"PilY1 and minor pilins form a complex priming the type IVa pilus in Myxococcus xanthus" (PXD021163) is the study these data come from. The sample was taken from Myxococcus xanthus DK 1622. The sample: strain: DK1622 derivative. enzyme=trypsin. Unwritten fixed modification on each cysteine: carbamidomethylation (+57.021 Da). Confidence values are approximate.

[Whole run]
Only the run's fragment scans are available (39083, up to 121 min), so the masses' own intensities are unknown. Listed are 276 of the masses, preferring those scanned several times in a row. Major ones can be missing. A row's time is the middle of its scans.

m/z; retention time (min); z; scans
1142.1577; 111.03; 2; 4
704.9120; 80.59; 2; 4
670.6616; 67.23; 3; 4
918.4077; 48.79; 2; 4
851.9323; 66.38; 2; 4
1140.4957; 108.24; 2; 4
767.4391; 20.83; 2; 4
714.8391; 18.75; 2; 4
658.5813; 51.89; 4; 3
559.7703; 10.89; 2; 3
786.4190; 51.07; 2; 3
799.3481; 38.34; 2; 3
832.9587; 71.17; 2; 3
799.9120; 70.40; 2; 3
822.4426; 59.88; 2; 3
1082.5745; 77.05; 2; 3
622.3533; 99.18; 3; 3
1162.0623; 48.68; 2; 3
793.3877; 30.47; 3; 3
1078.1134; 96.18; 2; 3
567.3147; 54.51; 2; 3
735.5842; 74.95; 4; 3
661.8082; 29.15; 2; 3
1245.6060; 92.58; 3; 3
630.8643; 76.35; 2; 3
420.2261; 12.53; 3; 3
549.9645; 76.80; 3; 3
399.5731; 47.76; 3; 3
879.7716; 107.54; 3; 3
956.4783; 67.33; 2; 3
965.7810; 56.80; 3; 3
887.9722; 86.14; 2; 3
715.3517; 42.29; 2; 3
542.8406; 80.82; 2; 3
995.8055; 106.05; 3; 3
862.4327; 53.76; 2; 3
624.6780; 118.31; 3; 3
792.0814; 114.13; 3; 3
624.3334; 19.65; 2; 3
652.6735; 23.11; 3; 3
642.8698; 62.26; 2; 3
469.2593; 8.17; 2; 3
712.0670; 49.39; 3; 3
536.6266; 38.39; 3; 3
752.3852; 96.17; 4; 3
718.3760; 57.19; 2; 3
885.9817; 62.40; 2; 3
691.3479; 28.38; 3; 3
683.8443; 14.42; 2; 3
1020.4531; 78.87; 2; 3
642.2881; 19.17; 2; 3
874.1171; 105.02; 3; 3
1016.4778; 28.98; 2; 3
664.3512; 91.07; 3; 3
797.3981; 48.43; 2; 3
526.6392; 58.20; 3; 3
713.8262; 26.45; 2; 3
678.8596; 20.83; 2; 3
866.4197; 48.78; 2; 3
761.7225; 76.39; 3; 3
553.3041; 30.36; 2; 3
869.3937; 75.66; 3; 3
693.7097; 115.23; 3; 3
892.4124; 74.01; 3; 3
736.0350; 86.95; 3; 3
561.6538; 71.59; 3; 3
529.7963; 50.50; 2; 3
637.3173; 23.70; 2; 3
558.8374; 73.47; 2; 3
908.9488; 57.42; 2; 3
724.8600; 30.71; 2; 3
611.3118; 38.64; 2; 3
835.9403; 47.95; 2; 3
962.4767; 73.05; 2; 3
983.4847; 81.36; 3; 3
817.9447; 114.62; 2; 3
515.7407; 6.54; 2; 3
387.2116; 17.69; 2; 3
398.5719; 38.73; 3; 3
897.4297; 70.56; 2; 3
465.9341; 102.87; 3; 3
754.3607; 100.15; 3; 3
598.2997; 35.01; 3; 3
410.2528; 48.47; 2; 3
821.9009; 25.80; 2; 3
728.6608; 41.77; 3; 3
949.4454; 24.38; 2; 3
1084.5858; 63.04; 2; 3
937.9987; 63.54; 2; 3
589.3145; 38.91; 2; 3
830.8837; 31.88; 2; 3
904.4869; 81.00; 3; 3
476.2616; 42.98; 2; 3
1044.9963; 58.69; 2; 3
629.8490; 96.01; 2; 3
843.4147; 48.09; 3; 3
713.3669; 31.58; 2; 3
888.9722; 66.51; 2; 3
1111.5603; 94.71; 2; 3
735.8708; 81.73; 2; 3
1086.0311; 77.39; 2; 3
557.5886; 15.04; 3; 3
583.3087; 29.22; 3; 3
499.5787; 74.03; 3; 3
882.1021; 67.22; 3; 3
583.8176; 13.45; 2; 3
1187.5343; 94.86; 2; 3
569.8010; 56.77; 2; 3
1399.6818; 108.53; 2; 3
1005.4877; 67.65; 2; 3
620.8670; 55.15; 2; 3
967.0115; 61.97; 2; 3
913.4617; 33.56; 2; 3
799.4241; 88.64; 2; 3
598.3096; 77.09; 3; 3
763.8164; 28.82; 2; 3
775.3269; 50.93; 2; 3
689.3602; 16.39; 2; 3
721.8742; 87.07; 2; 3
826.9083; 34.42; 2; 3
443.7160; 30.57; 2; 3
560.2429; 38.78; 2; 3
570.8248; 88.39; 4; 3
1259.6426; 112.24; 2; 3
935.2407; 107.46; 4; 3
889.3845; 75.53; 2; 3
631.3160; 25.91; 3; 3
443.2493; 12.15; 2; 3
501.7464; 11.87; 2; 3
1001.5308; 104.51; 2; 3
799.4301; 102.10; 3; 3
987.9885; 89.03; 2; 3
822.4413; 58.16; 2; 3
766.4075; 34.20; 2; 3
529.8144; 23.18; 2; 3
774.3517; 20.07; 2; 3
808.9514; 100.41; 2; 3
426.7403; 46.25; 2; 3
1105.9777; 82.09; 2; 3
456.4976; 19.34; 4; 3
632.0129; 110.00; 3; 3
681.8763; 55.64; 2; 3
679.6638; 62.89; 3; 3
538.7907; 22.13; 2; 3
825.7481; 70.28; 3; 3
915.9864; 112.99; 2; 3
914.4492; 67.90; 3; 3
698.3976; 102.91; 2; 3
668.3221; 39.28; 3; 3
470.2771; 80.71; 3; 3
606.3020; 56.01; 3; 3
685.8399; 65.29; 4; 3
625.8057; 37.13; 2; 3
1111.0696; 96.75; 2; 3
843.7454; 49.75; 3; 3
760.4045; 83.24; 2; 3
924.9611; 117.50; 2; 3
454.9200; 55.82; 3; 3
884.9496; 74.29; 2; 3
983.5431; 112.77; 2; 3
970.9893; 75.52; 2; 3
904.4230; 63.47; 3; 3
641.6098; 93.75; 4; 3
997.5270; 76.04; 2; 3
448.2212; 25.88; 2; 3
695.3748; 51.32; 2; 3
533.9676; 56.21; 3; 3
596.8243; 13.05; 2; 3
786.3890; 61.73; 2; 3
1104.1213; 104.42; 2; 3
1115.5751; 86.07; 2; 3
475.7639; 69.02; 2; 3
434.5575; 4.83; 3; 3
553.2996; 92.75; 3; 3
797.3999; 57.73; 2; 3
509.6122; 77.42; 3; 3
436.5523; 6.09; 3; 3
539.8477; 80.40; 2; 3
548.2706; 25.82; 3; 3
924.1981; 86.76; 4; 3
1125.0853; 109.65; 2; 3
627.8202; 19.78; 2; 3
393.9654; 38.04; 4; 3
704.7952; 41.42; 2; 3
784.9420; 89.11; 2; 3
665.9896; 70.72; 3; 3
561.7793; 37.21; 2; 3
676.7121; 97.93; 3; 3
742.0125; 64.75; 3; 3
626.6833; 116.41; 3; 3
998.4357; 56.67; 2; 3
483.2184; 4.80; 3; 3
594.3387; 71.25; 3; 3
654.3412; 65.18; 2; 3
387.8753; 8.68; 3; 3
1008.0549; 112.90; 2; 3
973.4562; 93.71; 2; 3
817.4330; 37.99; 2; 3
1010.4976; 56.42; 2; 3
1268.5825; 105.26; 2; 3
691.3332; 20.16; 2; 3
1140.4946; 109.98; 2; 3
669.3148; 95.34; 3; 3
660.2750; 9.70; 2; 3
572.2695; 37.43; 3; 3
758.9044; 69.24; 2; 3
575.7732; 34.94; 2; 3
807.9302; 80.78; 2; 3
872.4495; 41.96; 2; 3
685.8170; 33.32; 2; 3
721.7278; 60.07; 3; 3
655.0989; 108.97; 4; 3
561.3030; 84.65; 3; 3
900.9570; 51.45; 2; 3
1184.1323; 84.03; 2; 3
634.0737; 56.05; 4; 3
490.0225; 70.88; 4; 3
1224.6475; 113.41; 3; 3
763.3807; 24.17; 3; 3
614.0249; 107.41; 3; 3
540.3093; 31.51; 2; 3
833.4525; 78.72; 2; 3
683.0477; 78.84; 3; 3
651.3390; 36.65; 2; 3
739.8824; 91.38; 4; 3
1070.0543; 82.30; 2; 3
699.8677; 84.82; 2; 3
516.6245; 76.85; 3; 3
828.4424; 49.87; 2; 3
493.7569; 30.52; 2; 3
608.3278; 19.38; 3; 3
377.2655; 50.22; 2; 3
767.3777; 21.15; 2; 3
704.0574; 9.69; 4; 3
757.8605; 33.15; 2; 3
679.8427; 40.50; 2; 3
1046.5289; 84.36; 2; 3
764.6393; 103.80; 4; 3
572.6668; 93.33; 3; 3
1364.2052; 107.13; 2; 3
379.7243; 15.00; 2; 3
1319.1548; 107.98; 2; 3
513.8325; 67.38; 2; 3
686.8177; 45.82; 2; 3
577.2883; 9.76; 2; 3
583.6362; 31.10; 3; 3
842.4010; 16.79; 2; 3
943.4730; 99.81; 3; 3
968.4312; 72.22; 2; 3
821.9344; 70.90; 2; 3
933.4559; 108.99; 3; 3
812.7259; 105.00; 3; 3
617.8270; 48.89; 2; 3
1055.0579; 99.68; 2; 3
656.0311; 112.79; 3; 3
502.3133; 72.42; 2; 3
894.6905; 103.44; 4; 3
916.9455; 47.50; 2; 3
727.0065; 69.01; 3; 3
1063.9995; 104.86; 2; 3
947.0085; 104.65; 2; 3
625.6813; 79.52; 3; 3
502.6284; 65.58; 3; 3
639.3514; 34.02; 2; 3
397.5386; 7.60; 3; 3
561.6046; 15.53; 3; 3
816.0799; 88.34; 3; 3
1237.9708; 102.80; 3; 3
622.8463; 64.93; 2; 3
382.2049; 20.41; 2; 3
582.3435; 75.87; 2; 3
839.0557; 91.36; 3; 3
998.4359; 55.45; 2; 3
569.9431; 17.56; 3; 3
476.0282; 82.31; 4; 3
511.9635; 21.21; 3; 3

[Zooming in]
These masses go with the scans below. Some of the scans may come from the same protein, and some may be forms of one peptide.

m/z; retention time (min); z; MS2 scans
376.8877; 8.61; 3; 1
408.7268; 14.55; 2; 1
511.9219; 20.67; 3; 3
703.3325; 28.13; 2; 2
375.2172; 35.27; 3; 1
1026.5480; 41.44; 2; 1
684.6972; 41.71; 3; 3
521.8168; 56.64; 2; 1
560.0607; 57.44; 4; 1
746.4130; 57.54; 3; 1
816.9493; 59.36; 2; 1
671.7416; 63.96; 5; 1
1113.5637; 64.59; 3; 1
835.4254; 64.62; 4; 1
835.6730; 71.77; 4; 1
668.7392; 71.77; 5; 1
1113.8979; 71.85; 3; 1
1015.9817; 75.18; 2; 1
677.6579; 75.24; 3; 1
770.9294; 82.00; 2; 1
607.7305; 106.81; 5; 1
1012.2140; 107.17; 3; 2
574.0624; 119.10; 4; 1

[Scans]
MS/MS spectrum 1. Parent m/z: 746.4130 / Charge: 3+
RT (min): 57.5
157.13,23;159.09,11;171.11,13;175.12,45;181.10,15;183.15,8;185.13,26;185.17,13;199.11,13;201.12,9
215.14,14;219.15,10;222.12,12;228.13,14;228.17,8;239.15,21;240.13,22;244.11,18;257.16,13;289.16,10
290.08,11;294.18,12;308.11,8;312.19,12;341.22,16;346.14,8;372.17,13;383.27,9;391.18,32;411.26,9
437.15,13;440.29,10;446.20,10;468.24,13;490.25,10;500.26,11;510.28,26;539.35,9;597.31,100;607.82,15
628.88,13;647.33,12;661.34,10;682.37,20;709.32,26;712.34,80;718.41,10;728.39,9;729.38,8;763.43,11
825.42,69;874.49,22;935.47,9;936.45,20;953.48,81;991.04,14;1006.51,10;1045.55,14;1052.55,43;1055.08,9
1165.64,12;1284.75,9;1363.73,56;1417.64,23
Peak annotations:
m/z 175.12: y1 +R
m/z 510.28: y4 +PTH
m/z 597.31: y5 +S
m/z 712.34: y6 +D
m/z 825.42: y7 +L
m/z 953.48: y8 +Q
m/z 1052.55: y9 +V
m/z 1165.64: y10 +L
m/z 1363.73: y12 +PT
m/z 682.37: y12 2+
m/z 991.04: y17 2+
m/z 1055.08: y18 2+ +Q
m/z 257.16: b2 +KQ
m/z 500.26: b4 +GW
m/z 647.33: b5 +F
m/z 874.49: b7 +VK
m/z 1284.75: b11
m/z 935.47: y8-H2O
m/z 936.45: y8-NH3
m/z 468.24: y8-H2O 2+
m/z 239.15: b2-H2O
m/z 240.13: b2-NH3
m/z 728.39: b6-H2O
m/z 729.38: b6-NH3
m/z 171.11: internal PT-CO
m/z 181.10: internal PT-H2O
m/z 199.11: internal PT
m/z 215.14: internal TL
m/z 228.13: internal VQ
m/z 228.17: internal VK
m/z 244.11: internal GW
m/z 341.22: internal LVQ
m/z 372.17: internal QGW
m/z 391.18: internal GWF
m/z 411.26: internal PTLV
m/z 440.29: internal KPTL
m/z 490.25: internal GWFV
m/z 159.09: imm(W)
Call: KQGWFVKPTLVQLDSPTHR
How sure: confident, 99%
From: L-glutamate gamma-semialdehyde dehydrogenase (pruA, Q1CZZ5)

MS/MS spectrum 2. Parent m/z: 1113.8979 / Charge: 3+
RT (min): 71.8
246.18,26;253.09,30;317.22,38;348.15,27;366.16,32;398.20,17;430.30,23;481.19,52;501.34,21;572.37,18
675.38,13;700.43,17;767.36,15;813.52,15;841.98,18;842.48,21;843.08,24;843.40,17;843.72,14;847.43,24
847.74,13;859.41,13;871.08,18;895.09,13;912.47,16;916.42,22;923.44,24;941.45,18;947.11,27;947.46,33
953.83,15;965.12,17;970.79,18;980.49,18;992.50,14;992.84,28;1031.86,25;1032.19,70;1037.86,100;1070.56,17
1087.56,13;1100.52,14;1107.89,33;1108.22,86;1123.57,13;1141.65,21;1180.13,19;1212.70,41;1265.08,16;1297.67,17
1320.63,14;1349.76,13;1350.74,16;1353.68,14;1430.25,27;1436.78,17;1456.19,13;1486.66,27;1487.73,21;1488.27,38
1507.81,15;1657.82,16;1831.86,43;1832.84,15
Peak annotations:
m/z 246.18: y2 +VK
m/z 317.22: y3 +A
m/z 430.30: y4 +L
m/z 501.34: y5 +A
m/z 572.37: y6 +A
m/z 700.43: y7 +Q
m/z 813.52: y8 +I
m/z 1141.65: y11 +EQA
m/z 1212.70: y12 +A
m/z 1349.76: y13 +H
m/z 675.38: y13 2+
m/z 1436.78: y14 +S
m/z 1507.81: y15 +A
m/z 980.49: y19 2+
m/z 1087.56: y21 2+ +TL
m/z 1430.25: y27 2+
m/z 1037.86: y29 3+ +HN[Deamidated]
m/z 366.16: b3 +MPH
m/z 481.19: b4 +N[Deamidated]
m/z 859.41: b15 2+
m/z 1832.84: b16 +D
m/z 1320.63: b24 2+
m/z 348.15: b3-H2O
m/z 1107.89: precursor-H2O 3+
m/z 1108.22: precursor-NH3 3+
m/z 253.09: internal HN[Deamidated]
Call: MPHN[Deamidated]HQHVLATLHEADASHAEQAIQAALAVK
How sure: fairly confident, 90%
From: L-glutamate gamma-semialdehyde dehydrogenase (pruA, Q1CZZ5)

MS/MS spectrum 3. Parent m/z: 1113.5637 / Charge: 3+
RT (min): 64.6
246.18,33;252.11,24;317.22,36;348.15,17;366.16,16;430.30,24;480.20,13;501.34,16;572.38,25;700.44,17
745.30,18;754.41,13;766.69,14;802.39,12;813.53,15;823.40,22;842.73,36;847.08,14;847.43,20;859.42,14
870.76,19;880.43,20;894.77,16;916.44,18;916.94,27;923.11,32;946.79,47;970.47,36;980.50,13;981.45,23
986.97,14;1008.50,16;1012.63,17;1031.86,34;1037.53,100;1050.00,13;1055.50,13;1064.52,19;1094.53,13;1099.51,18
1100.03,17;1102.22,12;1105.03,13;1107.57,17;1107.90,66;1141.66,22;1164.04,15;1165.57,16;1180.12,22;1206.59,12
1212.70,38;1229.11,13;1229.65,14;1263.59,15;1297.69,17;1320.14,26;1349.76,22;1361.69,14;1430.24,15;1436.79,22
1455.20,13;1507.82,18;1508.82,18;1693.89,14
Compared with scan 2, the neutral mass is about 1.00 Da lighter. The peaks in common include that scan's y8, y11, y12, y13, y14, y15, y19 2+ and y27 2+. Shifted by that mass, divided by the ion's charge: scan 2's b24 2+ to 1320.14, y29 3+ to 1037.53.
Peak annotations:
m/z 246.18: y2 +VK
m/z 317.22: y3 +A
m/z 430.30: y4 +L
m/z 501.34: y5 +A
m/z 572.38: y6 +A
m/z 700.44: y7 +Q
m/z 813.53: y8 +I
m/z 1012.63: y10 +QA
m/z 1141.66: y11 +E
m/z 1212.70: y12 +A
m/z 1349.76: y13 +H
m/z 1436.79: y14 +S
m/z 1507.82: y15 +A
m/z 754.41: y15 2+
m/z 1693.89: y17 +AD
m/z 980.50: y19 2+ +HE
m/z 1297.69: y25 2+
m/z 1430.24: y27 2+ +HQ
m/z 1037.53: y29 3+ +HN
m/z 366.16: b3 +MPH
m/z 480.20: b4 +N
m/z 981.45: b8
m/z 1094.53: b9 +L
m/z 1165.57: b10 +A
m/z 823.40: b14 2+
m/z 916.44: b16 2+ +AD
m/z 1099.51: b20 2+
m/z 1164.04: b21 2+ +E
m/z 1263.59: b23 2+ +QA
m/z 1320.14: b24 2+ +I
m/z 1455.20: b27 2+ +QAA
m/z 348.15: b3-H2O
m/z 986.97: b18-NH3 2+
m/z 1055.50: b19-NH3 2+
m/z 1107.57: precursor-H2O 3+
m/z 1107.90: precursor-NH3 3+
m/z 252.11: internal HN
m/z 916.94: b16 2+ 13C
m/z 1508.82: y15 13C
Call: MPHNHQHVLATLHEADASHAEQAIQAALAVK
How sure: confident, 99%
From: L-glutamate gamma-semialdehyde dehydrogenase (pruA, Q1CZZ5)

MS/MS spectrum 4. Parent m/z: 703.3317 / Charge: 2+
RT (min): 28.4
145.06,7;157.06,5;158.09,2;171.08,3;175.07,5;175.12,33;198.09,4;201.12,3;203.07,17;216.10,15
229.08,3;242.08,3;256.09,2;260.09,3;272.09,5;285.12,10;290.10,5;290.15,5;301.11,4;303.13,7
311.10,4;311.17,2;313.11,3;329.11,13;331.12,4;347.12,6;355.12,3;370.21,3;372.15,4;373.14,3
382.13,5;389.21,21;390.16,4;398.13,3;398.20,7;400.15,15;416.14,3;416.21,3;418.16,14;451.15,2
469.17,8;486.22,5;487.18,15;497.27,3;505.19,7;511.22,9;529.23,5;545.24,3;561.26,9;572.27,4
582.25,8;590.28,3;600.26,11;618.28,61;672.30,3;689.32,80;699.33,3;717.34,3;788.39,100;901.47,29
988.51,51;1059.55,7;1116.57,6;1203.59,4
Peak annotations:
m/z 175.12: y1 +R
m/z 290.15: y2 +D
m/z 389.21: y3 +V
m/z 561.26: y5 +GD
m/z 689.32: y7 +AG
m/z 901.47: y9 +IV
m/z 988.51: y10 +S
m/z 1059.55: y11 +A
m/z 1116.57: y12 +G
m/z 1203.59: y13 +S
m/z 203.07: b2 +SD
m/z 290.10: b3 +S
m/z 347.12: b4 +G
m/z 418.16: b5 +A
m/z 505.19: b6 +S
m/z 717.34: b8 +IV
m/z 158.09: y1-NH3
m/z 672.30: y7-NH3
m/z 272.09: b3-H2O
m/z 329.11: b4-H2O
m/z 400.15: b5-H2O
m/z 487.18: b6-H2O
m/z 600.26: b7-H2O
m/z 699.33: b8-H2O
m/z 175.07: a2
m/z 390.16: a5
m/z 145.06: internal SG
m/z 198.09: internal SGA-H2O
m/z 201.12: internal SI
m/z 216.10: internal SGA
m/z 242.08: internal DSG-H2O
m/z 260.09: internal DSG
m/z 301.11: internal AGGD
m/z 303.13: internal SGAS
m/z 331.12: internal DSGA
Call: SDSGASIVAGGDVDR
How sure: confident, 99%
From: L-glutamate gamma-semialdehyde dehydrogenase (pruA, Q1CZZ5)

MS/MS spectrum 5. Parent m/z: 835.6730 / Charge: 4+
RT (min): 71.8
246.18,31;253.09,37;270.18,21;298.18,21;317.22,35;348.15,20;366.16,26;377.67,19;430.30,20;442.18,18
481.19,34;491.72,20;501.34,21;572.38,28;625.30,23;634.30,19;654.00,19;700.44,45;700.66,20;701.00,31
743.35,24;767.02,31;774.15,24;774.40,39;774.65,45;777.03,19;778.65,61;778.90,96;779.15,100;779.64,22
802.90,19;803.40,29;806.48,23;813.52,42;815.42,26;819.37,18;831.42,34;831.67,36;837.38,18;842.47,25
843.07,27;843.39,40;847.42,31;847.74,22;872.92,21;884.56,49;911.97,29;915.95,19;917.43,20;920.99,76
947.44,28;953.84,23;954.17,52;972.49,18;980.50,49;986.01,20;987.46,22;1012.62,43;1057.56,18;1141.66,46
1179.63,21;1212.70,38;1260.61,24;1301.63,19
The same neutral mass as scan 2, in a different charge state and at about the same time. Shared peaks include scan 2's y4, y5, y6, y7, y8, y11, y12 and y19 2+.
Peak annotations:
m/z 246.18: y2 +VK
m/z 317.22: y3 +A
m/z 430.30: y4 +L
m/z 501.34: y5 +A
m/z 572.38: y6 +A
m/z 700.44: y7 +Q
m/z 813.52: y8 +I
m/z 884.56: y9 +A
m/z 1012.62: y10 +Q
m/z 1141.66: y11 +E
m/z 1212.70: y12 +A
m/z 911.97: y18 2+
m/z 980.50: y19 2+ +H
m/z 654.00: y19 3+
m/z 1179.63: y23 2+
m/z 953.84: y27 3+
m/z 778.65: y29 4+ +HN[Deamidated]
m/z 366.16: b3 +MPH
m/z 481.19: b4 +N[Deamidated]
m/z 442.18: b7 2+ +HQH
m/z 491.72: b8 2+ +V
m/z 634.30: b11 2+ +LAT
m/z 819.37: b22 3+
m/z 348.15: b3-H2O
m/z 625.30: b11-H2O 2+
m/z 987.46: b18-NH3 2+
m/z 831.42: precursor-NH3 4+
m/z 253.09: internal HN[Deamidated]
m/z 778.90: y29 4+ 13C
m/z 779.15: y29 4+ 13C2
m/z 831.67: precursor-NH3 4+ 13C
m/z 954.17: y27 3+ 13C
Call: MPHN[Deamidated]HQHVLATLHEADASHAEQAIQAALAVK
How sure: fairly confident, 95%
From: L-glutamate gamma-semialdehyde dehydrogenase (pruA, Q1CZZ5)

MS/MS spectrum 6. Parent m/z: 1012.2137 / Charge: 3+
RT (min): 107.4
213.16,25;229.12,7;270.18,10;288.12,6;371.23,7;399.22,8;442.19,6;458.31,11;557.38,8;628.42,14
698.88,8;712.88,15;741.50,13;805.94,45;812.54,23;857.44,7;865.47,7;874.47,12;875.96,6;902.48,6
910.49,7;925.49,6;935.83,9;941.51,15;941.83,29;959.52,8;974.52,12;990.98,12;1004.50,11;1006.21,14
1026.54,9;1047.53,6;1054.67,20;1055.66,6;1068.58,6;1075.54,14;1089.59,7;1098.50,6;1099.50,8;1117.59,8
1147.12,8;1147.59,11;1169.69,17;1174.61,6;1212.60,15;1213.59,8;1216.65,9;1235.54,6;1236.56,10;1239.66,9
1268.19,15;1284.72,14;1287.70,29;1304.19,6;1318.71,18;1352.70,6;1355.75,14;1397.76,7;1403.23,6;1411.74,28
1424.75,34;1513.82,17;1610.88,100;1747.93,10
Peak annotations:
m/z 458.31: y4
m/z 557.38: y5 +V
m/z 628.42: y6 +A
m/z 741.50: y7 +L
m/z 812.54: y8 +A
m/z 1054.67: y10 +LE
m/z 1169.69: y11 +D
m/z 1284.72: y12 +D
m/z 1355.75: y13 +A
m/z 1513.82: y15 +SA
m/z 1610.88: y16 +P
m/z 805.94: y16 2+
m/z 1747.93: y17 +H
m/z 874.47: y17 2+
m/z 959.52: y19 2+ +VA
m/z 1089.59: y21 2+ +FI
m/z 1147.12: y22 2+ +D
m/z 1239.66: y24 2+ +GK
m/z 1268.19: y25 2+ +G
m/z 1318.71: y26 2+ +T
m/z 1411.74: y28 2+ +GE
m/z 974.52: y29 3+ +V
m/z 213.16: b2 +IV
m/z 270.18: b3 +G
m/z 399.22: b4 +E
m/z 857.44: b9
m/z 1004.50: b10 +F
m/z 1117.59: b11 +I
m/z 1216.65: b12 +V
m/z 1287.70: b13 +A
m/z 1424.75: b14 +H
m/z 712.88: b14 2+
m/z 875.96: b18 2+
m/z 990.98: b20 2+ +DD
m/z 1047.53: b21 2+ +L
m/z 865.47: y17-H2O 2+
m/z 1403.23: y28-NH3 2+
m/z 371.23: a4
m/z 1006.21: precursor-H2O 3+
m/z 229.12: internal DL
m/z 288.12: internal GET
m/z 442.19: internal PSAAD
Call: IVGETGGKDFIVAHPSAADDLEALAVAIVR
How sure: confident, 99%
From: L-glutamate gamma-semialdehyde dehydrogenase (pruA, Q1CZZ5)

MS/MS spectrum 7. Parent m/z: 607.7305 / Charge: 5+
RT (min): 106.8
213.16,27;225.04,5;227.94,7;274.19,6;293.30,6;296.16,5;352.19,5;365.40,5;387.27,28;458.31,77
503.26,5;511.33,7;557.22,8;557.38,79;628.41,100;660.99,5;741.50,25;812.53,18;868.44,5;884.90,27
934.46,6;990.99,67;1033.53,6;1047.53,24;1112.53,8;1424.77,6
Same neutral mass as scan 6, in a different charge state. Recurring here: scan 6's b2, b20 2+, b21 2+, y4, y5, y6, y7 and y8.
Peak annotations:
m/z 274.19: y2 +VR
m/z 387.27: y3 +I
m/z 458.31: y4 +A
m/z 557.38: y5 +V
m/z 628.41: y6 +A
m/z 741.50: y7 +L
m/z 812.53: y8 +A
m/z 213.16: b2 +IV
m/z 990.99: b20 2+
m/z 660.99: b20 3+
m/z 1047.53: b21 2+ +L
m/z 557.22: internal PSAADD
Call: IVGETGGKDFIVAHPSAADDLEALAVAIVR
How sure: fairly confident, 90%
From: L-glutamate gamma-semialdehyde dehydrogenase (pruA, Q1CZZ5)

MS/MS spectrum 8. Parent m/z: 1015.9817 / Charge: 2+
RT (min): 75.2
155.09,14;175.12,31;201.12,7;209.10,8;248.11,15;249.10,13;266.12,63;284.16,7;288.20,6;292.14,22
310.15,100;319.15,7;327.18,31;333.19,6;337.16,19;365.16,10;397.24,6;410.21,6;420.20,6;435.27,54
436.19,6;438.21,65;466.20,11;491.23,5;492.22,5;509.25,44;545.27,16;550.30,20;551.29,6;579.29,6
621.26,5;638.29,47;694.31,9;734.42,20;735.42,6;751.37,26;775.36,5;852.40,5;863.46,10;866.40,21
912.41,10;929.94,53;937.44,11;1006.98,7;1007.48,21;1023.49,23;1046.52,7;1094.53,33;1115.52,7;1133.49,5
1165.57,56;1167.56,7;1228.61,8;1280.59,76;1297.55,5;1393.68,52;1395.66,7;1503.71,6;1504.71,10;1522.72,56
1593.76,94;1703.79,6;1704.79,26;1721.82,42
Peak annotations:
m/z 175.12: y1 +R
m/z 288.20: y2 +I
m/z 435.27: y3 +F
m/z 550.30: y4 +D
m/z 734.42: y6 +AI
m/z 863.46: y7 +E
m/z 1023.49: y8 +C
m/z 1094.53: y9 +A
m/z 1165.57: y10 +A
m/z 1280.59: y11 +D
m/z 1393.68: y12 +I
m/z 1522.72: y13 +E
m/z 1593.76: y14 +A
m/z 1721.82: y15 +Q
m/z 929.94: y16 2+ +H
m/z 310.15: b3 +TAH
m/z 438.21: b4 +Q
m/z 509.25: b5 +A
m/z 638.29: b6 +E
m/z 751.37: b7 +I
m/z 866.40: b8 +D
m/z 937.44: b9 +A
m/z 1297.55: b12 +ACE
m/z 1504.71: y13-H2O
m/z 1704.79: y15-NH3
m/z 852.40: y15-H2O 2+
m/z 292.14: b3-H2O
m/z 420.20: b4-H2O
m/z 491.23: b5-H2O
m/z 492.22: b5-NH3
m/z 621.26: b6-NH3
m/z 410.21: a4
m/z 1006.98: precursor-H2O 2+
m/z 1007.48: precursor-NH3 2+
m/z 209.10: internal AH
m/z 266.12: internal HQ
m/z 337.16: internal AHQ
m/z 466.20: internal HQAE
Call: TAHQAEIDAACEAIDFIR
How sure: confident, 99%
From: L-glutamate gamma-semialdehyde dehydrogenase (pruA, Q1CZZ5)

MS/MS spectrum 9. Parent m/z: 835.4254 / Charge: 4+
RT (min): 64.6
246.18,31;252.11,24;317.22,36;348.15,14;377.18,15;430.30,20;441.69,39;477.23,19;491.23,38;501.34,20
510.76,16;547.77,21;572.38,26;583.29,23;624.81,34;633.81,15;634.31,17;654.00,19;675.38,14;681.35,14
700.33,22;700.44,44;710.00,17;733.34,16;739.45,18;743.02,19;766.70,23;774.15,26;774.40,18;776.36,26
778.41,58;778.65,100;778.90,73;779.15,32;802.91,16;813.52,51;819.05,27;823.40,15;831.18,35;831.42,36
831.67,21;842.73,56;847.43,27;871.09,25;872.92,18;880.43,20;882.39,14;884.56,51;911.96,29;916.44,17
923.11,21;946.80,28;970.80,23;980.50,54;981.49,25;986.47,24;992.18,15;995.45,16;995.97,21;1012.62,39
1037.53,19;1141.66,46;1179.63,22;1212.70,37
The same neutral mass as scan 3, in a different charge state and at about the same time. Shared peaks include scan 3's y6, y7, y8, y10, y11, y12, y19 2+ and y29 3+.
Peak annotations:
m/z 246.18: y2 +VK
m/z 317.22: y3 +A
m/z 430.30: y4 +L
m/z 501.34: y5 +A
m/z 572.38: y6 +A
m/z 700.44: y7 +Q
m/z 813.52: y8 +I
m/z 884.56: y9 +A
m/z 1012.62: y10 +Q
m/z 1141.66: y11 +E
m/z 1212.70: y12 +A
m/z 675.38: y13 2+ +H
m/z 911.96: y18 2+
m/z 980.50: y19 2+ +H
m/z 654.00: y19 3+
m/z 1179.63: y23 2+
m/z 1037.53: y29 3+
m/z 778.41: y29 4+
m/z 882.39: b7
m/z 441.69: b7 2+
m/z 491.23: b8 2+ +V
m/z 547.77: b9 2+ +L
m/z 583.29: b10 2+ +A
m/z 633.81: b11 2+ +T
m/z 823.40: b14 2+ +LHE
m/z 916.44: b16 2+ +AD
m/z 733.34: b20 3+
m/z 776.36: b21 3+ +E
m/z 819.05: b22 3+ +Q
m/z 842.73: b23 3+ +A
m/z 880.43: b24 3+ +I
m/z 923.11: b25 3+ +Q
m/z 946.80: b26 3+ +A
m/z 348.15: b3-H2O
m/z 624.81: b11-H2O 2+
m/z 681.35: b12-H2O 2+
m/z 986.47: b18-H2O 2+
m/z 831.18: precursor-NH3 4+
m/z 252.11: internal HN
m/z 634.31: b11 2+ 13C
m/z 778.65: y29 4+ 13C
m/z 778.90: y29 4+ 13C2
m/z 779.15: y29 4+ 13C3
m/z 831.42: precursor-NH3 4+ 13C
m/z 831.67: precursor-NH3 4+ 13C2
Call: MPHNHQHVLATLHEADASHAEQAIQAALAVK
How sure: confident, 99%
From: L-glutamate gamma-semialdehyde dehydrogenase (pruA, Q1CZZ5)

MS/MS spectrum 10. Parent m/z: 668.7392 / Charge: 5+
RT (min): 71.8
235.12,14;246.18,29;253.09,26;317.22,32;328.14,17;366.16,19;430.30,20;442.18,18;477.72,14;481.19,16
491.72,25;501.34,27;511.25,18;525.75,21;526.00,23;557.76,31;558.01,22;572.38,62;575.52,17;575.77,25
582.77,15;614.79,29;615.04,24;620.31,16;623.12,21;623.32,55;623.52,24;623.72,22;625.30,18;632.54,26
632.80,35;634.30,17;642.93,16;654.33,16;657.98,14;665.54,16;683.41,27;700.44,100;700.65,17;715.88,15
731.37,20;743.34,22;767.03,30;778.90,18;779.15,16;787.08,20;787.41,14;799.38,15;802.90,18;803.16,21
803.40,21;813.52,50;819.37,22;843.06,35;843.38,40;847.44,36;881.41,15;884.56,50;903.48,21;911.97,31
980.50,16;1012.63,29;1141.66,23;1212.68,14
The same neutral mass as scan 5, at another charge and at about the same time. The peaks in common include scan 5's y7, y8, y9, y10, y11, y12, y18 2+ and y19 2+.
Peak annotations:
m/z 246.18: y2 +VK
m/z 317.22: y3 +A
m/z 430.30: y4 +L
m/z 501.34: y5 +A
m/z 572.38: y6 +A
m/z 700.44: y7 +Q
m/z 813.52: y8 +I
m/z 884.56: y9 +A
m/z 1012.63: y10 +Q
m/z 1141.66: y11 +E
m/z 1212.68: y12 +A
m/z 847.44: y17 2+
m/z 911.97: y18 2+ +E
m/z 980.50: y19 2+ +H
m/z 623.12: y29 5+
m/z 366.16: b3 +MPH
m/z 481.19: b4 +N[Deamidated]
m/z 442.18: b7 2+ +HQH
m/z 491.72: b8 2+ +V
m/z 634.30: b11 2+ +LAT
m/z 819.37: b22 3+
m/z 843.06: b23 3+ +A
m/z 683.41: y7-NH3
m/z 803.40: y16-NH3 2+
m/z 625.30: b11-H2O 2+
m/z 235.12: internal PH
m/z 253.09: internal HN[Deamidated]
m/z 623.32: y29 5+ 13C
m/z 623.52: y29 5+ 13C2
m/z 623.72: y29 5+ 13C3
Call: MPHN[Deamidated]HQHVLATLHEADASHAEQAIQAALAVK
How sure: fairly confident, 95%
From: L-glutamate gamma-semialdehyde dehydrogenase (pruA, Q1CZZ5)

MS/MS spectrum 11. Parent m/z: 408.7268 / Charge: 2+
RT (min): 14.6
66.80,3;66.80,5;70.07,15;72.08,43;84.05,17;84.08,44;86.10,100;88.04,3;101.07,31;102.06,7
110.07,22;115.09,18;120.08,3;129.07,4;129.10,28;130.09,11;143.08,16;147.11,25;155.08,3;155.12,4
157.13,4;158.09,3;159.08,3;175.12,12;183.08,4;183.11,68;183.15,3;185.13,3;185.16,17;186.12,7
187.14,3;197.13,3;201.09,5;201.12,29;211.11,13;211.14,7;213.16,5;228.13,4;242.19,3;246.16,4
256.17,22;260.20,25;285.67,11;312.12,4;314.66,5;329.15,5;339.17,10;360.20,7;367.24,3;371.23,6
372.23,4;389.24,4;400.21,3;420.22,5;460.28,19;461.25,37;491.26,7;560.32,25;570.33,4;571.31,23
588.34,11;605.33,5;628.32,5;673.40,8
Peak annotations:
m/z 147.11: y1 +K
m/z 260.20: y2 +L
m/z 389.24: y3 +E
m/z 460.28: y4 +A
m/z 588.34: y5 +Q
m/z 129.10: y1-H2O
m/z 130.09: y1-NH3
m/z 242.19: y2-H2O
m/z 371.23: y3-H2O
m/z 570.33: y5-H2O
m/z 571.31: y5-NH3
m/z 285.67: y5-H2O 2+
m/z 211.11: b2-H2O
m/z 339.17: b3-H2O
m/z 102.06: a1
m/z 201.12: a2
m/z 400.21: precursor-NH3 2+
m/z 183.08: internal AE-H2O
m/z 201.09: internal AE
m/z 228.13: internal VQ
m/z 329.15: internal QAE
m/z 72.08: imm(V)
m/z 84.05: imm(E-H2O)
m/z 84.08: imm(K-NH3)
m/z 86.10: imm(L/I)
m/z 101.07: imm(Q)
Call: EVQAELK
How sure: confident, 99%
From: L-glutamate gamma-semialdehyde dehydrogenase (pruA, Q1CZZ5)

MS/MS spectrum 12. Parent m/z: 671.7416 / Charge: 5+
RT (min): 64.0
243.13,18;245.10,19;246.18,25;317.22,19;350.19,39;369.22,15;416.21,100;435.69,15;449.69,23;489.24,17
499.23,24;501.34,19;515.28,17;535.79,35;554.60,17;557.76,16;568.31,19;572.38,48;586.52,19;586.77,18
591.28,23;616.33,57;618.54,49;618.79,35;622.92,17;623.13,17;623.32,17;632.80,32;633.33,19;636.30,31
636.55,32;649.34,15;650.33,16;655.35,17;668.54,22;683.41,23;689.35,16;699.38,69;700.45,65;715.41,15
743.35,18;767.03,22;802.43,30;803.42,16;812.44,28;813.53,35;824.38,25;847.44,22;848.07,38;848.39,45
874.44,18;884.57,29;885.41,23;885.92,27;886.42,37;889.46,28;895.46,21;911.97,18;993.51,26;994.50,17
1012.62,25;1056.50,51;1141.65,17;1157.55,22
Compared with scan 9, the neutral mass is about 16.00 Da heavier. Recurring here: that scan's y2, y3, y5, y6, y10, y11 and y18 2+. Moved by the same mass, divided by the ion's charge: that scan's b7 2+ to 449.69, b8 2+ to 499.23, b10 2+ to 591.28, b22 3+ to 824.38.
Peak annotations:
m/z 246.18: y2 +VK
m/z 317.22: y3 +A
m/z 501.34: y5 +AL
m/z 572.38: y6 +A
m/z 1012.62: y10
m/z 1141.65: y11 +E
m/z 911.97: y18 2+
m/z 622.92: y29 5+
m/z 245.10: b2 +M[Oxidation]P
m/z 449.69: b7 2+
m/z 499.23: b8 2+ +V
m/z 591.28: b10 2+ +LA
m/z 554.60: b14 3+
m/z 824.38: b22 3+
m/z 683.41: y7-NH3
m/z 803.42: y16-NH3 2+
m/z 632.80: b11-H2O 2+
m/z 689.35: b12-H2O 2+
m/z 623.13: y29 5+ 13C
Call: M[Oxidation]PHNHQHVLATLHEADASHAEQAIQAALAVK
How sure: confident, 99%
From: L-glutamate gamma-semialdehyde dehydrogenase (pruA, Q1CZZ5)

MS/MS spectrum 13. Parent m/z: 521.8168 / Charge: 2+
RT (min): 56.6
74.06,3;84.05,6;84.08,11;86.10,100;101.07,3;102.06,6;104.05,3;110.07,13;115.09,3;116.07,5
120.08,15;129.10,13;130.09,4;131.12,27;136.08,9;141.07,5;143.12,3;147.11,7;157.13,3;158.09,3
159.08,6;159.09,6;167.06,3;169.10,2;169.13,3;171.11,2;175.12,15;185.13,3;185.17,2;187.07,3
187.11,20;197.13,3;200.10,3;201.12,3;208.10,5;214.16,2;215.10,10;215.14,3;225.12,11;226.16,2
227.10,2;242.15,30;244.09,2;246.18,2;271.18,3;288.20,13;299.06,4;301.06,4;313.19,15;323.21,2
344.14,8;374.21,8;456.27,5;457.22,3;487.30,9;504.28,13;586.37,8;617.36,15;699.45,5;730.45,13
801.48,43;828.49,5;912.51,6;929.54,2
Peak annotations:
m/z 175.12: y1 +R
m/z 288.20: y2 +I
m/z 504.28: y4 +SE
m/z 617.36: y5 +I
m/z 730.45: y6 +L
m/z 801.48: y7 +A
m/z 929.54: y8 +Q
m/z 242.15: b2 +LQ
m/z 313.19: b3 +A
m/z 158.09: y1-NH3
m/z 271.18: y2-NH3
m/z 912.51: y8-NH3
m/z 456.27: y8-H2O 2+
m/z 225.12: b2-NH3
m/z 214.16: a2
m/z 157.13: internal AL-CO
m/z 185.13: internal AL
m/z 200.10: internal QA
m/z 201.12: internal IS
m/z 84.05: imm(E-H2O)
m/z 86.10: imm(L/I)
m/z 101.07: imm(Q)
m/z 102.06: imm(E)
Call: LQALISEIR
How sure: confident, 99%
From: L-glutamate gamma-semialdehyde dehydrogenase (pruA, Q1CZZ5)

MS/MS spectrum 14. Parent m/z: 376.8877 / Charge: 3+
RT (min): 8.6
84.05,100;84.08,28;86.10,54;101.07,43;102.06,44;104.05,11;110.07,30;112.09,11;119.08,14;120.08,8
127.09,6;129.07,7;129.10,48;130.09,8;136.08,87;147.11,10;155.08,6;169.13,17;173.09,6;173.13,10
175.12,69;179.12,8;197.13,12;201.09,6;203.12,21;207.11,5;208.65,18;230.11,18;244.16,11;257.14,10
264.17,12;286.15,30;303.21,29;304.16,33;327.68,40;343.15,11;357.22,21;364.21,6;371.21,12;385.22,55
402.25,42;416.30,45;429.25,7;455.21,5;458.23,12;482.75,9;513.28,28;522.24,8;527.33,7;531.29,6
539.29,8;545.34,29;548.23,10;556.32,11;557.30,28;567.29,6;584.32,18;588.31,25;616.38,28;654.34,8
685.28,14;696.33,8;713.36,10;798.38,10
Peak annotations:
m/z 175.12: y1 +R
m/z 303.21: y2 +K
m/z 416.30: y3 +L
m/z 208.65: y3 2+
m/z 545.34: y4 +E
m/z 616.38: y5 +A
m/z 286.15: b2 +RE
m/z 385.22: b3 +V
m/z 513.28: b4 +Q
m/z 257.14: b4 2+
m/z 584.32: b5 +A
m/z 713.36: b6 +E
m/z 527.33: y4-H2O
m/z 264.17: y4-H2O 2+
m/z 364.21: y6-NH3 2+
m/z 567.29: b5-NH3
m/z 696.33: b6-NH3
m/z 357.22: a3
m/z 556.32: a5
m/z 371.21: precursor-NH3 3+
m/z 84.05: imm(E-H2O)
m/z 84.08: imm(K-NH3)
m/z 86.10: imm(L/I)
m/z 101.07: imm(Q)
m/z 102.06: imm(E)
m/z 112.09: imm(R-NH3)
Call: REVQAELKR
How sure: confident, 99%
From: L-glutamate gamma-semialdehyde dehydrogenase (pruA, Q1CZZ5)

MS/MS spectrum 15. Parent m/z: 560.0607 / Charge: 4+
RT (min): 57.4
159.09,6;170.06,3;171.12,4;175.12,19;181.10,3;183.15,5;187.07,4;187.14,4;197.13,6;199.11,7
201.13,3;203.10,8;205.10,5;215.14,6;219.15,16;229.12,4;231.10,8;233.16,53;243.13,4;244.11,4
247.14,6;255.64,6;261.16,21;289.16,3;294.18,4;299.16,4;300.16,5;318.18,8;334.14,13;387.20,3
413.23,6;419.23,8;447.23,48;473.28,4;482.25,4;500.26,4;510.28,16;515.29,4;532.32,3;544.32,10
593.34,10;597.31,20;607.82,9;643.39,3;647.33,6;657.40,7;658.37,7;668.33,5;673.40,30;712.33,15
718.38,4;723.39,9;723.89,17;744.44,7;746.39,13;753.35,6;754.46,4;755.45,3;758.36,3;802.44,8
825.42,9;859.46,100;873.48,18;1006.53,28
The same neutral mass as scan 1, at another charge and at about the same time. Shared peaks include scan 1's b4, b5, y1, y4, y5, y6 and y7.
Peak annotations:
m/z 175.12: y1 +R
m/z 413.23: y3 +TH
m/z 510.28: y4 +P
m/z 255.64: y4 2+
m/z 597.31: y5 +S
m/z 299.16: y5 2+
m/z 712.33: y6 +D
m/z 825.42: y7 +L
m/z 500.26: b4
m/z 647.33: b5 +F
m/z 746.39: b6 +V
m/z 593.34: b10 2+
m/z 482.25: b4-H2O
m/z 159.09: imm(W)
Call: KQGWFVKPTLVQLDSPTHR
How sure: confident, 99%
From: L-glutamate gamma-semialdehyde dehydrogenase (pruA, Q1CZZ5)

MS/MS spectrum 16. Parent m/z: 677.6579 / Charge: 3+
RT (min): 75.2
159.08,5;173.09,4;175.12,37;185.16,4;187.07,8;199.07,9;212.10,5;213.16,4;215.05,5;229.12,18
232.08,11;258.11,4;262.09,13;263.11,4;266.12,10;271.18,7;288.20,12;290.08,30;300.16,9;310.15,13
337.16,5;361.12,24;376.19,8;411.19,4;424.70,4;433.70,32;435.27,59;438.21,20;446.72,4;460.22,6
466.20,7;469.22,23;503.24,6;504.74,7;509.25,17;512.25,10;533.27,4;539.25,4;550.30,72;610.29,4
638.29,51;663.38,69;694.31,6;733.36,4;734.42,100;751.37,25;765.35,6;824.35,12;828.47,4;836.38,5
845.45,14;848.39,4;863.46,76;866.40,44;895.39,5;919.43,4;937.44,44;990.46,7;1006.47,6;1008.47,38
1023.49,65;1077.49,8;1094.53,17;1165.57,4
Same neutral mass as scan 8, at another charge and at about the same time. Recurring here: scan 8's y2, y3, y4, y6, y7, y8, y9 and y10.
Peak annotations:
m/z 175.12: y1 +R
m/z 288.20: y2 +I
m/z 435.27: y3 +F
m/z 550.30: y4 +D
m/z 663.38: y5 +I
m/z 734.42: y6 +A
m/z 863.46: y7 +E
m/z 1023.49: y8 +C
m/z 512.25: y8 2+
m/z 1094.53: y9 +A
m/z 1165.57: y10 +A
m/z 173.09: b2 +TA
m/z 310.15: b3 +H
m/z 438.21: b4 +Q
m/z 509.25: b5 +A
m/z 638.29: b6 +E
m/z 751.37: b7 +I
m/z 376.19: b7 2+
m/z 866.40: b8 +D
m/z 433.70: b8 2+
m/z 937.44: b9 +A
m/z 469.22: b9 2+
m/z 1008.47: b10 +A
m/z 504.74: b10 2+
m/z 271.18: y2-NH3
m/z 533.27: y4-NH3
m/z 845.45: y7-H2O
m/z 1006.47: y8-NH3
m/z 503.24: y8-H2O 2+
m/z 1077.49: y9-NH3
m/z 733.36: b7-H2O
m/z 848.39: b8-H2O
m/z 424.70: b8-H2O 2+
m/z 919.43: b9-H2O
m/z 460.22: b9-H2O 2+
m/z 990.46: b10-H2O
m/z 610.29: a6
m/z 159.08: internal DA-CO
m/z 187.07: internal DA
m/z 229.12: internal ID
m/z 232.08: internal AC
m/z 258.11: internal DAA
m/z 262.09: internal CE-CO
m/z 263.11: internal DF
m/z 266.12: internal HQ
m/z 290.08: internal CE
m/z 300.16: internal IDA
m/z 337.16: internal AHQ
m/z 361.12: internal ACE
m/z 466.20: internal HQAE
Call: TAHQAEIDAACEAIDFIR
How sure: confident, 99%
From: L-glutamate gamma-semialdehyde dehydrogenase (pruA, Q1CZZ5)

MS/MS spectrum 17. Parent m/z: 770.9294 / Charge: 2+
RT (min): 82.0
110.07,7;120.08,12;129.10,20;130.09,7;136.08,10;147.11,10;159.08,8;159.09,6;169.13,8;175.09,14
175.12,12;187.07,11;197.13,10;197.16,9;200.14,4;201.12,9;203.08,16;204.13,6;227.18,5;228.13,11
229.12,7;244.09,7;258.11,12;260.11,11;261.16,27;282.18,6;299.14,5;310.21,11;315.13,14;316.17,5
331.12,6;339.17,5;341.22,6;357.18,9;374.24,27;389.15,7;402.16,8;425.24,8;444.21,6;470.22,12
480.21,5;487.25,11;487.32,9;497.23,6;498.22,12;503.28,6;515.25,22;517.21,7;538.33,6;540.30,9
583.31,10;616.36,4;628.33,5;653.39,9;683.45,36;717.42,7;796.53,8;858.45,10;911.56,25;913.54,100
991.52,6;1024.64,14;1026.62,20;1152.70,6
Peak annotations:
m/z 147.11: y1 +K
m/z 204.13: y2 +G
m/z 261.16: y3 +G
m/z 374.24: y4 +I
m/z 487.32: y5 +I
m/z 683.45: y7 +PV
m/z 796.53: y8 +I
m/z 911.56: y9 +D
m/z 1024.64: y10 +I
m/z 1152.70: y11 +Q
m/z 203.08: b2 +MA
m/z 260.11: b3 +G
m/z 389.15: b4 +E
m/z 517.21: b5 +Q
m/z 129.10: y1-H2O
m/z 130.09: y1-NH3
m/z 175.09: a2
m/z 228.13: internal IGG
m/z 258.11: internal AGE
m/z 310.21: internal IPV
m/z 315.13: internal GEQ
m/z 341.22: internal IIGG
m/z 357.18: internal QID
m/z 425.24: internal DIPV
Call: MAGEQIDIPVIIGGK
How sure: fairly confident, 90%
From: L-glutamate gamma-semialdehyde dehydrogenase (pruA, Q1CZZ5)

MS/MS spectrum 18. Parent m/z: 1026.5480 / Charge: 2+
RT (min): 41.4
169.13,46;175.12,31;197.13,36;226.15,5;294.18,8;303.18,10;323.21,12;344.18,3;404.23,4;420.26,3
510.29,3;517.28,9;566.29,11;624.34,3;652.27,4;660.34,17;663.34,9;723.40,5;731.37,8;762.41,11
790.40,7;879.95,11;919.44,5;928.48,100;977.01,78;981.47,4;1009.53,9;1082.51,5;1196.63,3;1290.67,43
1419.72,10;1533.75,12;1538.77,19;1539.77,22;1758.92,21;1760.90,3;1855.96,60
Peak annotations:
m/z 175.12: y1 +R
m/z 660.34: y6
m/z 731.37: y7 +A
m/z 981.47: y9 +SY
m/z 1290.67: y12 +PVL
m/z 1419.72: y13 +E
m/z 1533.75: y14 +N
m/z 1758.92: y16 +PK
m/z 879.95: y16 2+
m/z 1855.96: y17 +P
m/z 928.48: y17 2+
m/z 977.01: y18 2+ +P
m/z 197.13: b2 +VP
m/z 294.18: b3 +P
m/z 762.41: b7
m/z 169.13: a2
m/z 226.15: internal PK
m/z 323.21: internal PPK
m/z 420.26: internal PPPK
m/z 566.29: internal PPKNE
m/z 663.34: internal PPPKNE
Call: VPPPKNEPVLSYAPGTTER
How sure: fairly confident, 90%
From: L-glutamate gamma-semialdehyde dehydrogenase (pruA, Q1CZZ5)

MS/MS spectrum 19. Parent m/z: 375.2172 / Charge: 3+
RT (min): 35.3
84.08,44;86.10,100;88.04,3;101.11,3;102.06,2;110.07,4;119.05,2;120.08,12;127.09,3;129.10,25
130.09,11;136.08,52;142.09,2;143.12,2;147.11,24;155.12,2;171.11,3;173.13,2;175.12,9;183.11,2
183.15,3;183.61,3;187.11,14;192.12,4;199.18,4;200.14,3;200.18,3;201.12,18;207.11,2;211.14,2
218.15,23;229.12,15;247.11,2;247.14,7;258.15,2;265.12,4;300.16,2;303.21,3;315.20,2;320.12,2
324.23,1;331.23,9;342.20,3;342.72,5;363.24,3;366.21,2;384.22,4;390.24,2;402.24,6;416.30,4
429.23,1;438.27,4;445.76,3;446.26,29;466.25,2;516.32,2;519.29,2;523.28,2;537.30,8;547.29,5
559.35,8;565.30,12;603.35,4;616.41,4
Peak annotations:
m/z 147.11: y1 +K
m/z 218.15: y2 +A
m/z 331.23: y3 +L
m/z 446.26: y4 +D
m/z 559.35: y5 +I
m/z 315.20: b3 +KVS
m/z 402.24: b4 +S
m/z 565.30: b5 +Y
m/z 129.10: y1-H2O
m/z 130.09: y1-NH3
m/z 200.14: y2-H2O
m/z 201.12: y2-NH3
m/z 429.23: y4-NH3
m/z 211.14: b2-NH3
m/z 384.22: b4-H2O
m/z 547.29: b5-H2O
m/z 101.11: a1
m/z 200.18: a2
m/z 537.30: a5
m/z 187.11: internal VS
m/z 229.12: internal ID
m/z 300.16: internal DLA
m/z 342.20: internal IDL
m/z 84.08: imm(K-NH3)
m/z 86.10: imm(L/I)
m/z 88.04: imm(D)
m/z 136.08: imm(Y)
Call: KVSSYIDLAK
How sure: confident, 99%
From: L-glutamate gamma-semialdehyde dehydrogenase (pruA, Q1CZZ5)

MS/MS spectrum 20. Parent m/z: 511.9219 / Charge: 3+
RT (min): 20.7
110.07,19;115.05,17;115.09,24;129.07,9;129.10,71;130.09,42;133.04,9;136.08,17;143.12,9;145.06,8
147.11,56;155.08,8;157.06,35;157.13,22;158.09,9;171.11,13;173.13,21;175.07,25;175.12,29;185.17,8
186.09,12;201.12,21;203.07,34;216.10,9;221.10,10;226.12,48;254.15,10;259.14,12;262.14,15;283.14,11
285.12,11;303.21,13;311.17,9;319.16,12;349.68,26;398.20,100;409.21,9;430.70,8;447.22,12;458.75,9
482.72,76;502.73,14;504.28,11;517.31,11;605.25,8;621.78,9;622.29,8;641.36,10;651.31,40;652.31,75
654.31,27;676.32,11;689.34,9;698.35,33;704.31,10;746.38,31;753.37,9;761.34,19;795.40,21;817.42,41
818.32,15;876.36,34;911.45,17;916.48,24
Against scan 4, this peptide measures about 128.10 Da heavier. Shared peaks include that scan's b2. Moved by the same mass: scan 4's y1 to 303.21 (y2 here), y3 to 517.31 (y4 here), y7 to 817.42 (y8 here).
Peak annotations:
m/z 147.11: y1 +K
m/z 303.21: y2 +R
m/z 517.31: y4 +VD
m/z 746.38: y7 +GGD
m/z 817.42: y8 +A
m/z 409.21: y8 2+
m/z 916.48: y9 +V
m/z 458.75: y9 2+
m/z 203.07: b2 +SD
m/z 129.10: y1-H2O
m/z 130.09: y1-NH3
m/z 175.07: a2
m/z 186.09: internal AGG
m/z 216.10: internal SGA
Call: SDSGASIVAGGDVDRK
How sure: confident, 99%
From: L-glutamate gamma-semialdehyde dehydrogenase (pruA, Q1CZZ5)

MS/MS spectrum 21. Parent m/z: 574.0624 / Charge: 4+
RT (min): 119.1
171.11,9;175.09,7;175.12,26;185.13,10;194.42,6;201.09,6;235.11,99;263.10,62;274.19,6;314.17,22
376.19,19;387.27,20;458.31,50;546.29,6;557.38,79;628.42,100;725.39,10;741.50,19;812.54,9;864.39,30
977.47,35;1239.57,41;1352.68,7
Relative to scan 7, the neutral mass is about 741.40 Da lighter. The peaks in common include that scan's y2, y3, y4, y5, y6, y7 and y8.
Peak annotations:
m/z 175.12: y1 +R
m/z 274.19: y2 +V
m/z 387.27: y3 +I
m/z 458.31: y4 +A
m/z 557.38: y5 +V
m/z 628.42: y6 +A
m/z 741.50: y7 +L
m/z 812.54: y8 +A
m/z 263.10: b2 +DF
m/z 376.19: b3 +I
m/z 1239.57: b12
m/z 235.11: a2
m/z 171.11: internal VA
m/z 185.13: internal AL
m/z 201.09: internal EA
m/z 314.17: internal LEA
Call: DFIVAHPSAADDLEALAVAIVR
How sure: confident, 99%
From: L-glutamate gamma-semialdehyde dehydrogenase (pruA, Q1CZZ5)

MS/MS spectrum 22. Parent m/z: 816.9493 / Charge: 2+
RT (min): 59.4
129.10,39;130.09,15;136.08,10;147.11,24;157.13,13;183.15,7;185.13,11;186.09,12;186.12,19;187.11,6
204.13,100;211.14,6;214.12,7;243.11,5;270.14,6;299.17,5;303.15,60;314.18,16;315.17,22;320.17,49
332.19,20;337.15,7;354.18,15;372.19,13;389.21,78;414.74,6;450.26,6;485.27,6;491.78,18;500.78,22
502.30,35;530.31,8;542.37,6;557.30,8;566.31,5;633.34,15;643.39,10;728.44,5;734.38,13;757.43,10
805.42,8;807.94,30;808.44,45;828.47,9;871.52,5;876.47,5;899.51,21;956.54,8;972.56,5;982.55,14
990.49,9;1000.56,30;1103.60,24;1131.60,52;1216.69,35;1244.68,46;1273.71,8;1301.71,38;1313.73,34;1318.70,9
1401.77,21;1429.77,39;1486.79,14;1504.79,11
Peak annotations:
m/z 147.11: y1 +K
m/z 204.13: y2 +G
m/z 332.19: y3 +Q
m/z 389.21: y4 +G
m/z 502.30: y5 +L
m/z 633.34: y6 +M
m/z 734.38: y7 +T
m/z 805.42: y8 +A
m/z 876.47: y9 +A
m/z 990.49: y10 +N
m/z 1103.60: y11 +L
m/z 1313.73: y13 +PI
m/z 320.17: b2 +YR
m/z 530.31: b4 +PI
m/z 643.39: b5 +L
m/z 757.43: b6 +N
m/z 828.47: b7 +A
m/z 414.74: b7 2+
m/z 899.51: b8 +A
m/z 450.26: b8 2+
m/z 1000.56: b9 +T
m/z 500.78: b9 2+
m/z 1131.60: b10 +M
m/z 566.31: b10 2+
m/z 1244.68: b11 +L
m/z 1301.71: b12 +G
m/z 1429.77: b13 +Q
m/z 1486.79: b14 +G
m/z 129.10: y1-H2O
m/z 130.09: y1-NH3
m/z 186.12: y2-H2O
m/z 187.11: y2-NH3
m/z 314.18: y3-H2O
m/z 315.17: y3-NH3
m/z 372.19: y4-NH3
m/z 485.27: y5-NH3
m/z 303.15: b2-NH3
m/z 982.55: b9-H2O
m/z 491.78: b9-H2O 2+
m/z 557.30: b10-H2O 2+
m/z 871.52: a8
m/z 972.56: a9
m/z 1216.69: a11
m/z 1273.71: a12
m/z 1401.77: a13
m/z 807.94: precursor-H2O 2+
m/z 808.44: precursor-NH3 2+
m/z 183.15: internal PI-CO
m/z 186.09: internal NA
m/z 211.14: internal PI
m/z 243.11: internal GQG
m/z 299.17: internal LNA
m/z 136.08: imm(Y)
Call: YRPILNAATMLGQGK
How sure: confident, 99%
From: L-glutamate gamma-semialdehyde dehydrogenase (pruA, Q1CZZ5)

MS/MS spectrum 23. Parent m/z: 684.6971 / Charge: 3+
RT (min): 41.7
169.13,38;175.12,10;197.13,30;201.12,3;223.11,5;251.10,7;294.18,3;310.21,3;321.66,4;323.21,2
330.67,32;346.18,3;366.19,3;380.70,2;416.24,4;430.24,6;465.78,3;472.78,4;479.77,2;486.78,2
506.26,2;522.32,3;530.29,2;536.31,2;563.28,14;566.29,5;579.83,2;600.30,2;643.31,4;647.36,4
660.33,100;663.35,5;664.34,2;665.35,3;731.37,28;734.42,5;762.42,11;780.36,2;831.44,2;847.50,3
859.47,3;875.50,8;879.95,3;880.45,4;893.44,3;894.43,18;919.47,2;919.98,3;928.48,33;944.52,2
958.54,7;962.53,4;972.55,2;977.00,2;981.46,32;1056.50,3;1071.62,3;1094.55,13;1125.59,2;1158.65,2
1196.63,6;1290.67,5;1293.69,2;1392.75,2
Same neutral mass as scan 18, at another charge and at about the same time. Shared peaks include scan 18's y1, y6, y7, y9, y12, y16 2+, y17 2+ and y18 2+.
Peak annotations:
m/z 175.12: y1 +R
m/z 506.26: y4 +TTE
m/z 563.28: y5 +G
m/z 660.33: y6 +P
m/z 330.67: y6 2+
m/z 731.37: y7 +A
m/z 366.19: y7 2+
m/z 894.43: y8 +Y
m/z 981.46: y9 +S
m/z 1094.55: y10 +L
m/z 1290.67: y12 +PV
m/z 879.95: y16 2+
m/z 928.48: y17 2+ +P
m/z 977.00: y18 2+ +P
m/z 197.13: b2 +VP
m/z 294.18: b3 +P
m/z 762.42: b7
m/z 859.47: b8 +P
m/z 430.24: b8 2+
m/z 958.54: b9 +V
m/z 479.77: b9 2+
m/z 1071.62: b10 +L
m/z 536.31: b10 2+
m/z 1158.65: b11 +S
m/z 579.83: b11 2+
m/z 1392.75: b13 +YA
m/z 643.31: y6-NH3
m/z 321.66: y6-H2O 2+
m/z 919.47: y17-H2O 2+
m/z 169.13: a2
m/z 734.42: a7
m/z 201.12: internal LS
m/z 223.11: internal SY-CO
m/z 251.10: internal SY
m/z 310.21: internal PVL
m/z 323.21: internal PPK
m/z 663.35: internal PPPKNE
m/z 880.45: y16 2+ 13C
m/z 919.98: y17-H2O 2+ 13C
Call: VPPPKNEPVLSYAPGTTER
How sure: confident, 99%
From: L-glutamate gamma-semialdehyde dehydrogenase (pruA, Q1CZZ5)

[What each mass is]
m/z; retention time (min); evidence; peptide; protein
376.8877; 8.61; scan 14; REVQAELKR; pruA
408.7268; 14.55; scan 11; EVQAELK; pruA
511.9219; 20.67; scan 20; SDSGASIVAGGDVDRK; pruA
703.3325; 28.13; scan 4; SDSGASIVAGGDVDR; pruA
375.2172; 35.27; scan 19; KVSSYIDLAK; pruA
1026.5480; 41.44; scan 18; VPPPKNEPVLSYAPGTTER; pruA
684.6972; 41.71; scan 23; VPPPKNEPVLSYAPGTTER; pruA
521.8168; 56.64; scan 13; LQALISEIR; pruA
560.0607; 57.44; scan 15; KQGWFVKPTLVQLDSPTHR; pruA
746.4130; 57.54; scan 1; KQGWFVKPTLVQLDSPTHR; pruA
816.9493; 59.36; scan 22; YRPILNAATMLGQGK; pruA
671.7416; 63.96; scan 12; M[Oxidation]PHNHQHVLATLHEADASHAEQAIQAALAVK; pruA
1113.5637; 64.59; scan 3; MPHNHQHVLATLHEADASHAEQAIQAALAVK; pruA
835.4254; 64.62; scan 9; MPHNHQHVLATLHEADASHAEQAIQAALAVK; pruA
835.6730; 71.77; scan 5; MPHN[Deamidated]HQHVLATLHEADASHAEQAIQAALAVK; pruA
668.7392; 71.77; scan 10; MPHN[Deamidated]HQHVLATLHEADASHAEQAIQAALAVK; pruA
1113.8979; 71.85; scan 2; MPHN[Deamidated]HQHVLATLHEADASHAEQAIQAALAVK; pruA
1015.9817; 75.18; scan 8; TAHQAEIDAACEAIDFIR; pruA
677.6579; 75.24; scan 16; TAHQAEIDAACEAIDFIR; pruA
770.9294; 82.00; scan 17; MAGEQIDIPVIIGGK; pruA
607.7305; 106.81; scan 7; IVGETGGKDFIVAHPSAADDLEALAVAIVR; pruA
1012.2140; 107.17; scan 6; IVGETGGKDFIVAHPSAADDLEALAVAIVR; pruA
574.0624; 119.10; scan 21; DFIVAHPSAADDLEALAVAIVR; pruA

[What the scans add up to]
- Scans 1, 2, 3, 4, 5, 6, 7, 8, 9, 10, 11, 12, 13, 14, 15, 16, 17, 18, 19, 20, 21, 22 and 23: 14 peptides of L-glutamate gamma-semialdehyde dehydrogenase (pruA, Q1CZZ5). These scans cover residues 8-50, 62-92, 118-150, 290-319, 349-357 and 379-422 of its 551 residues.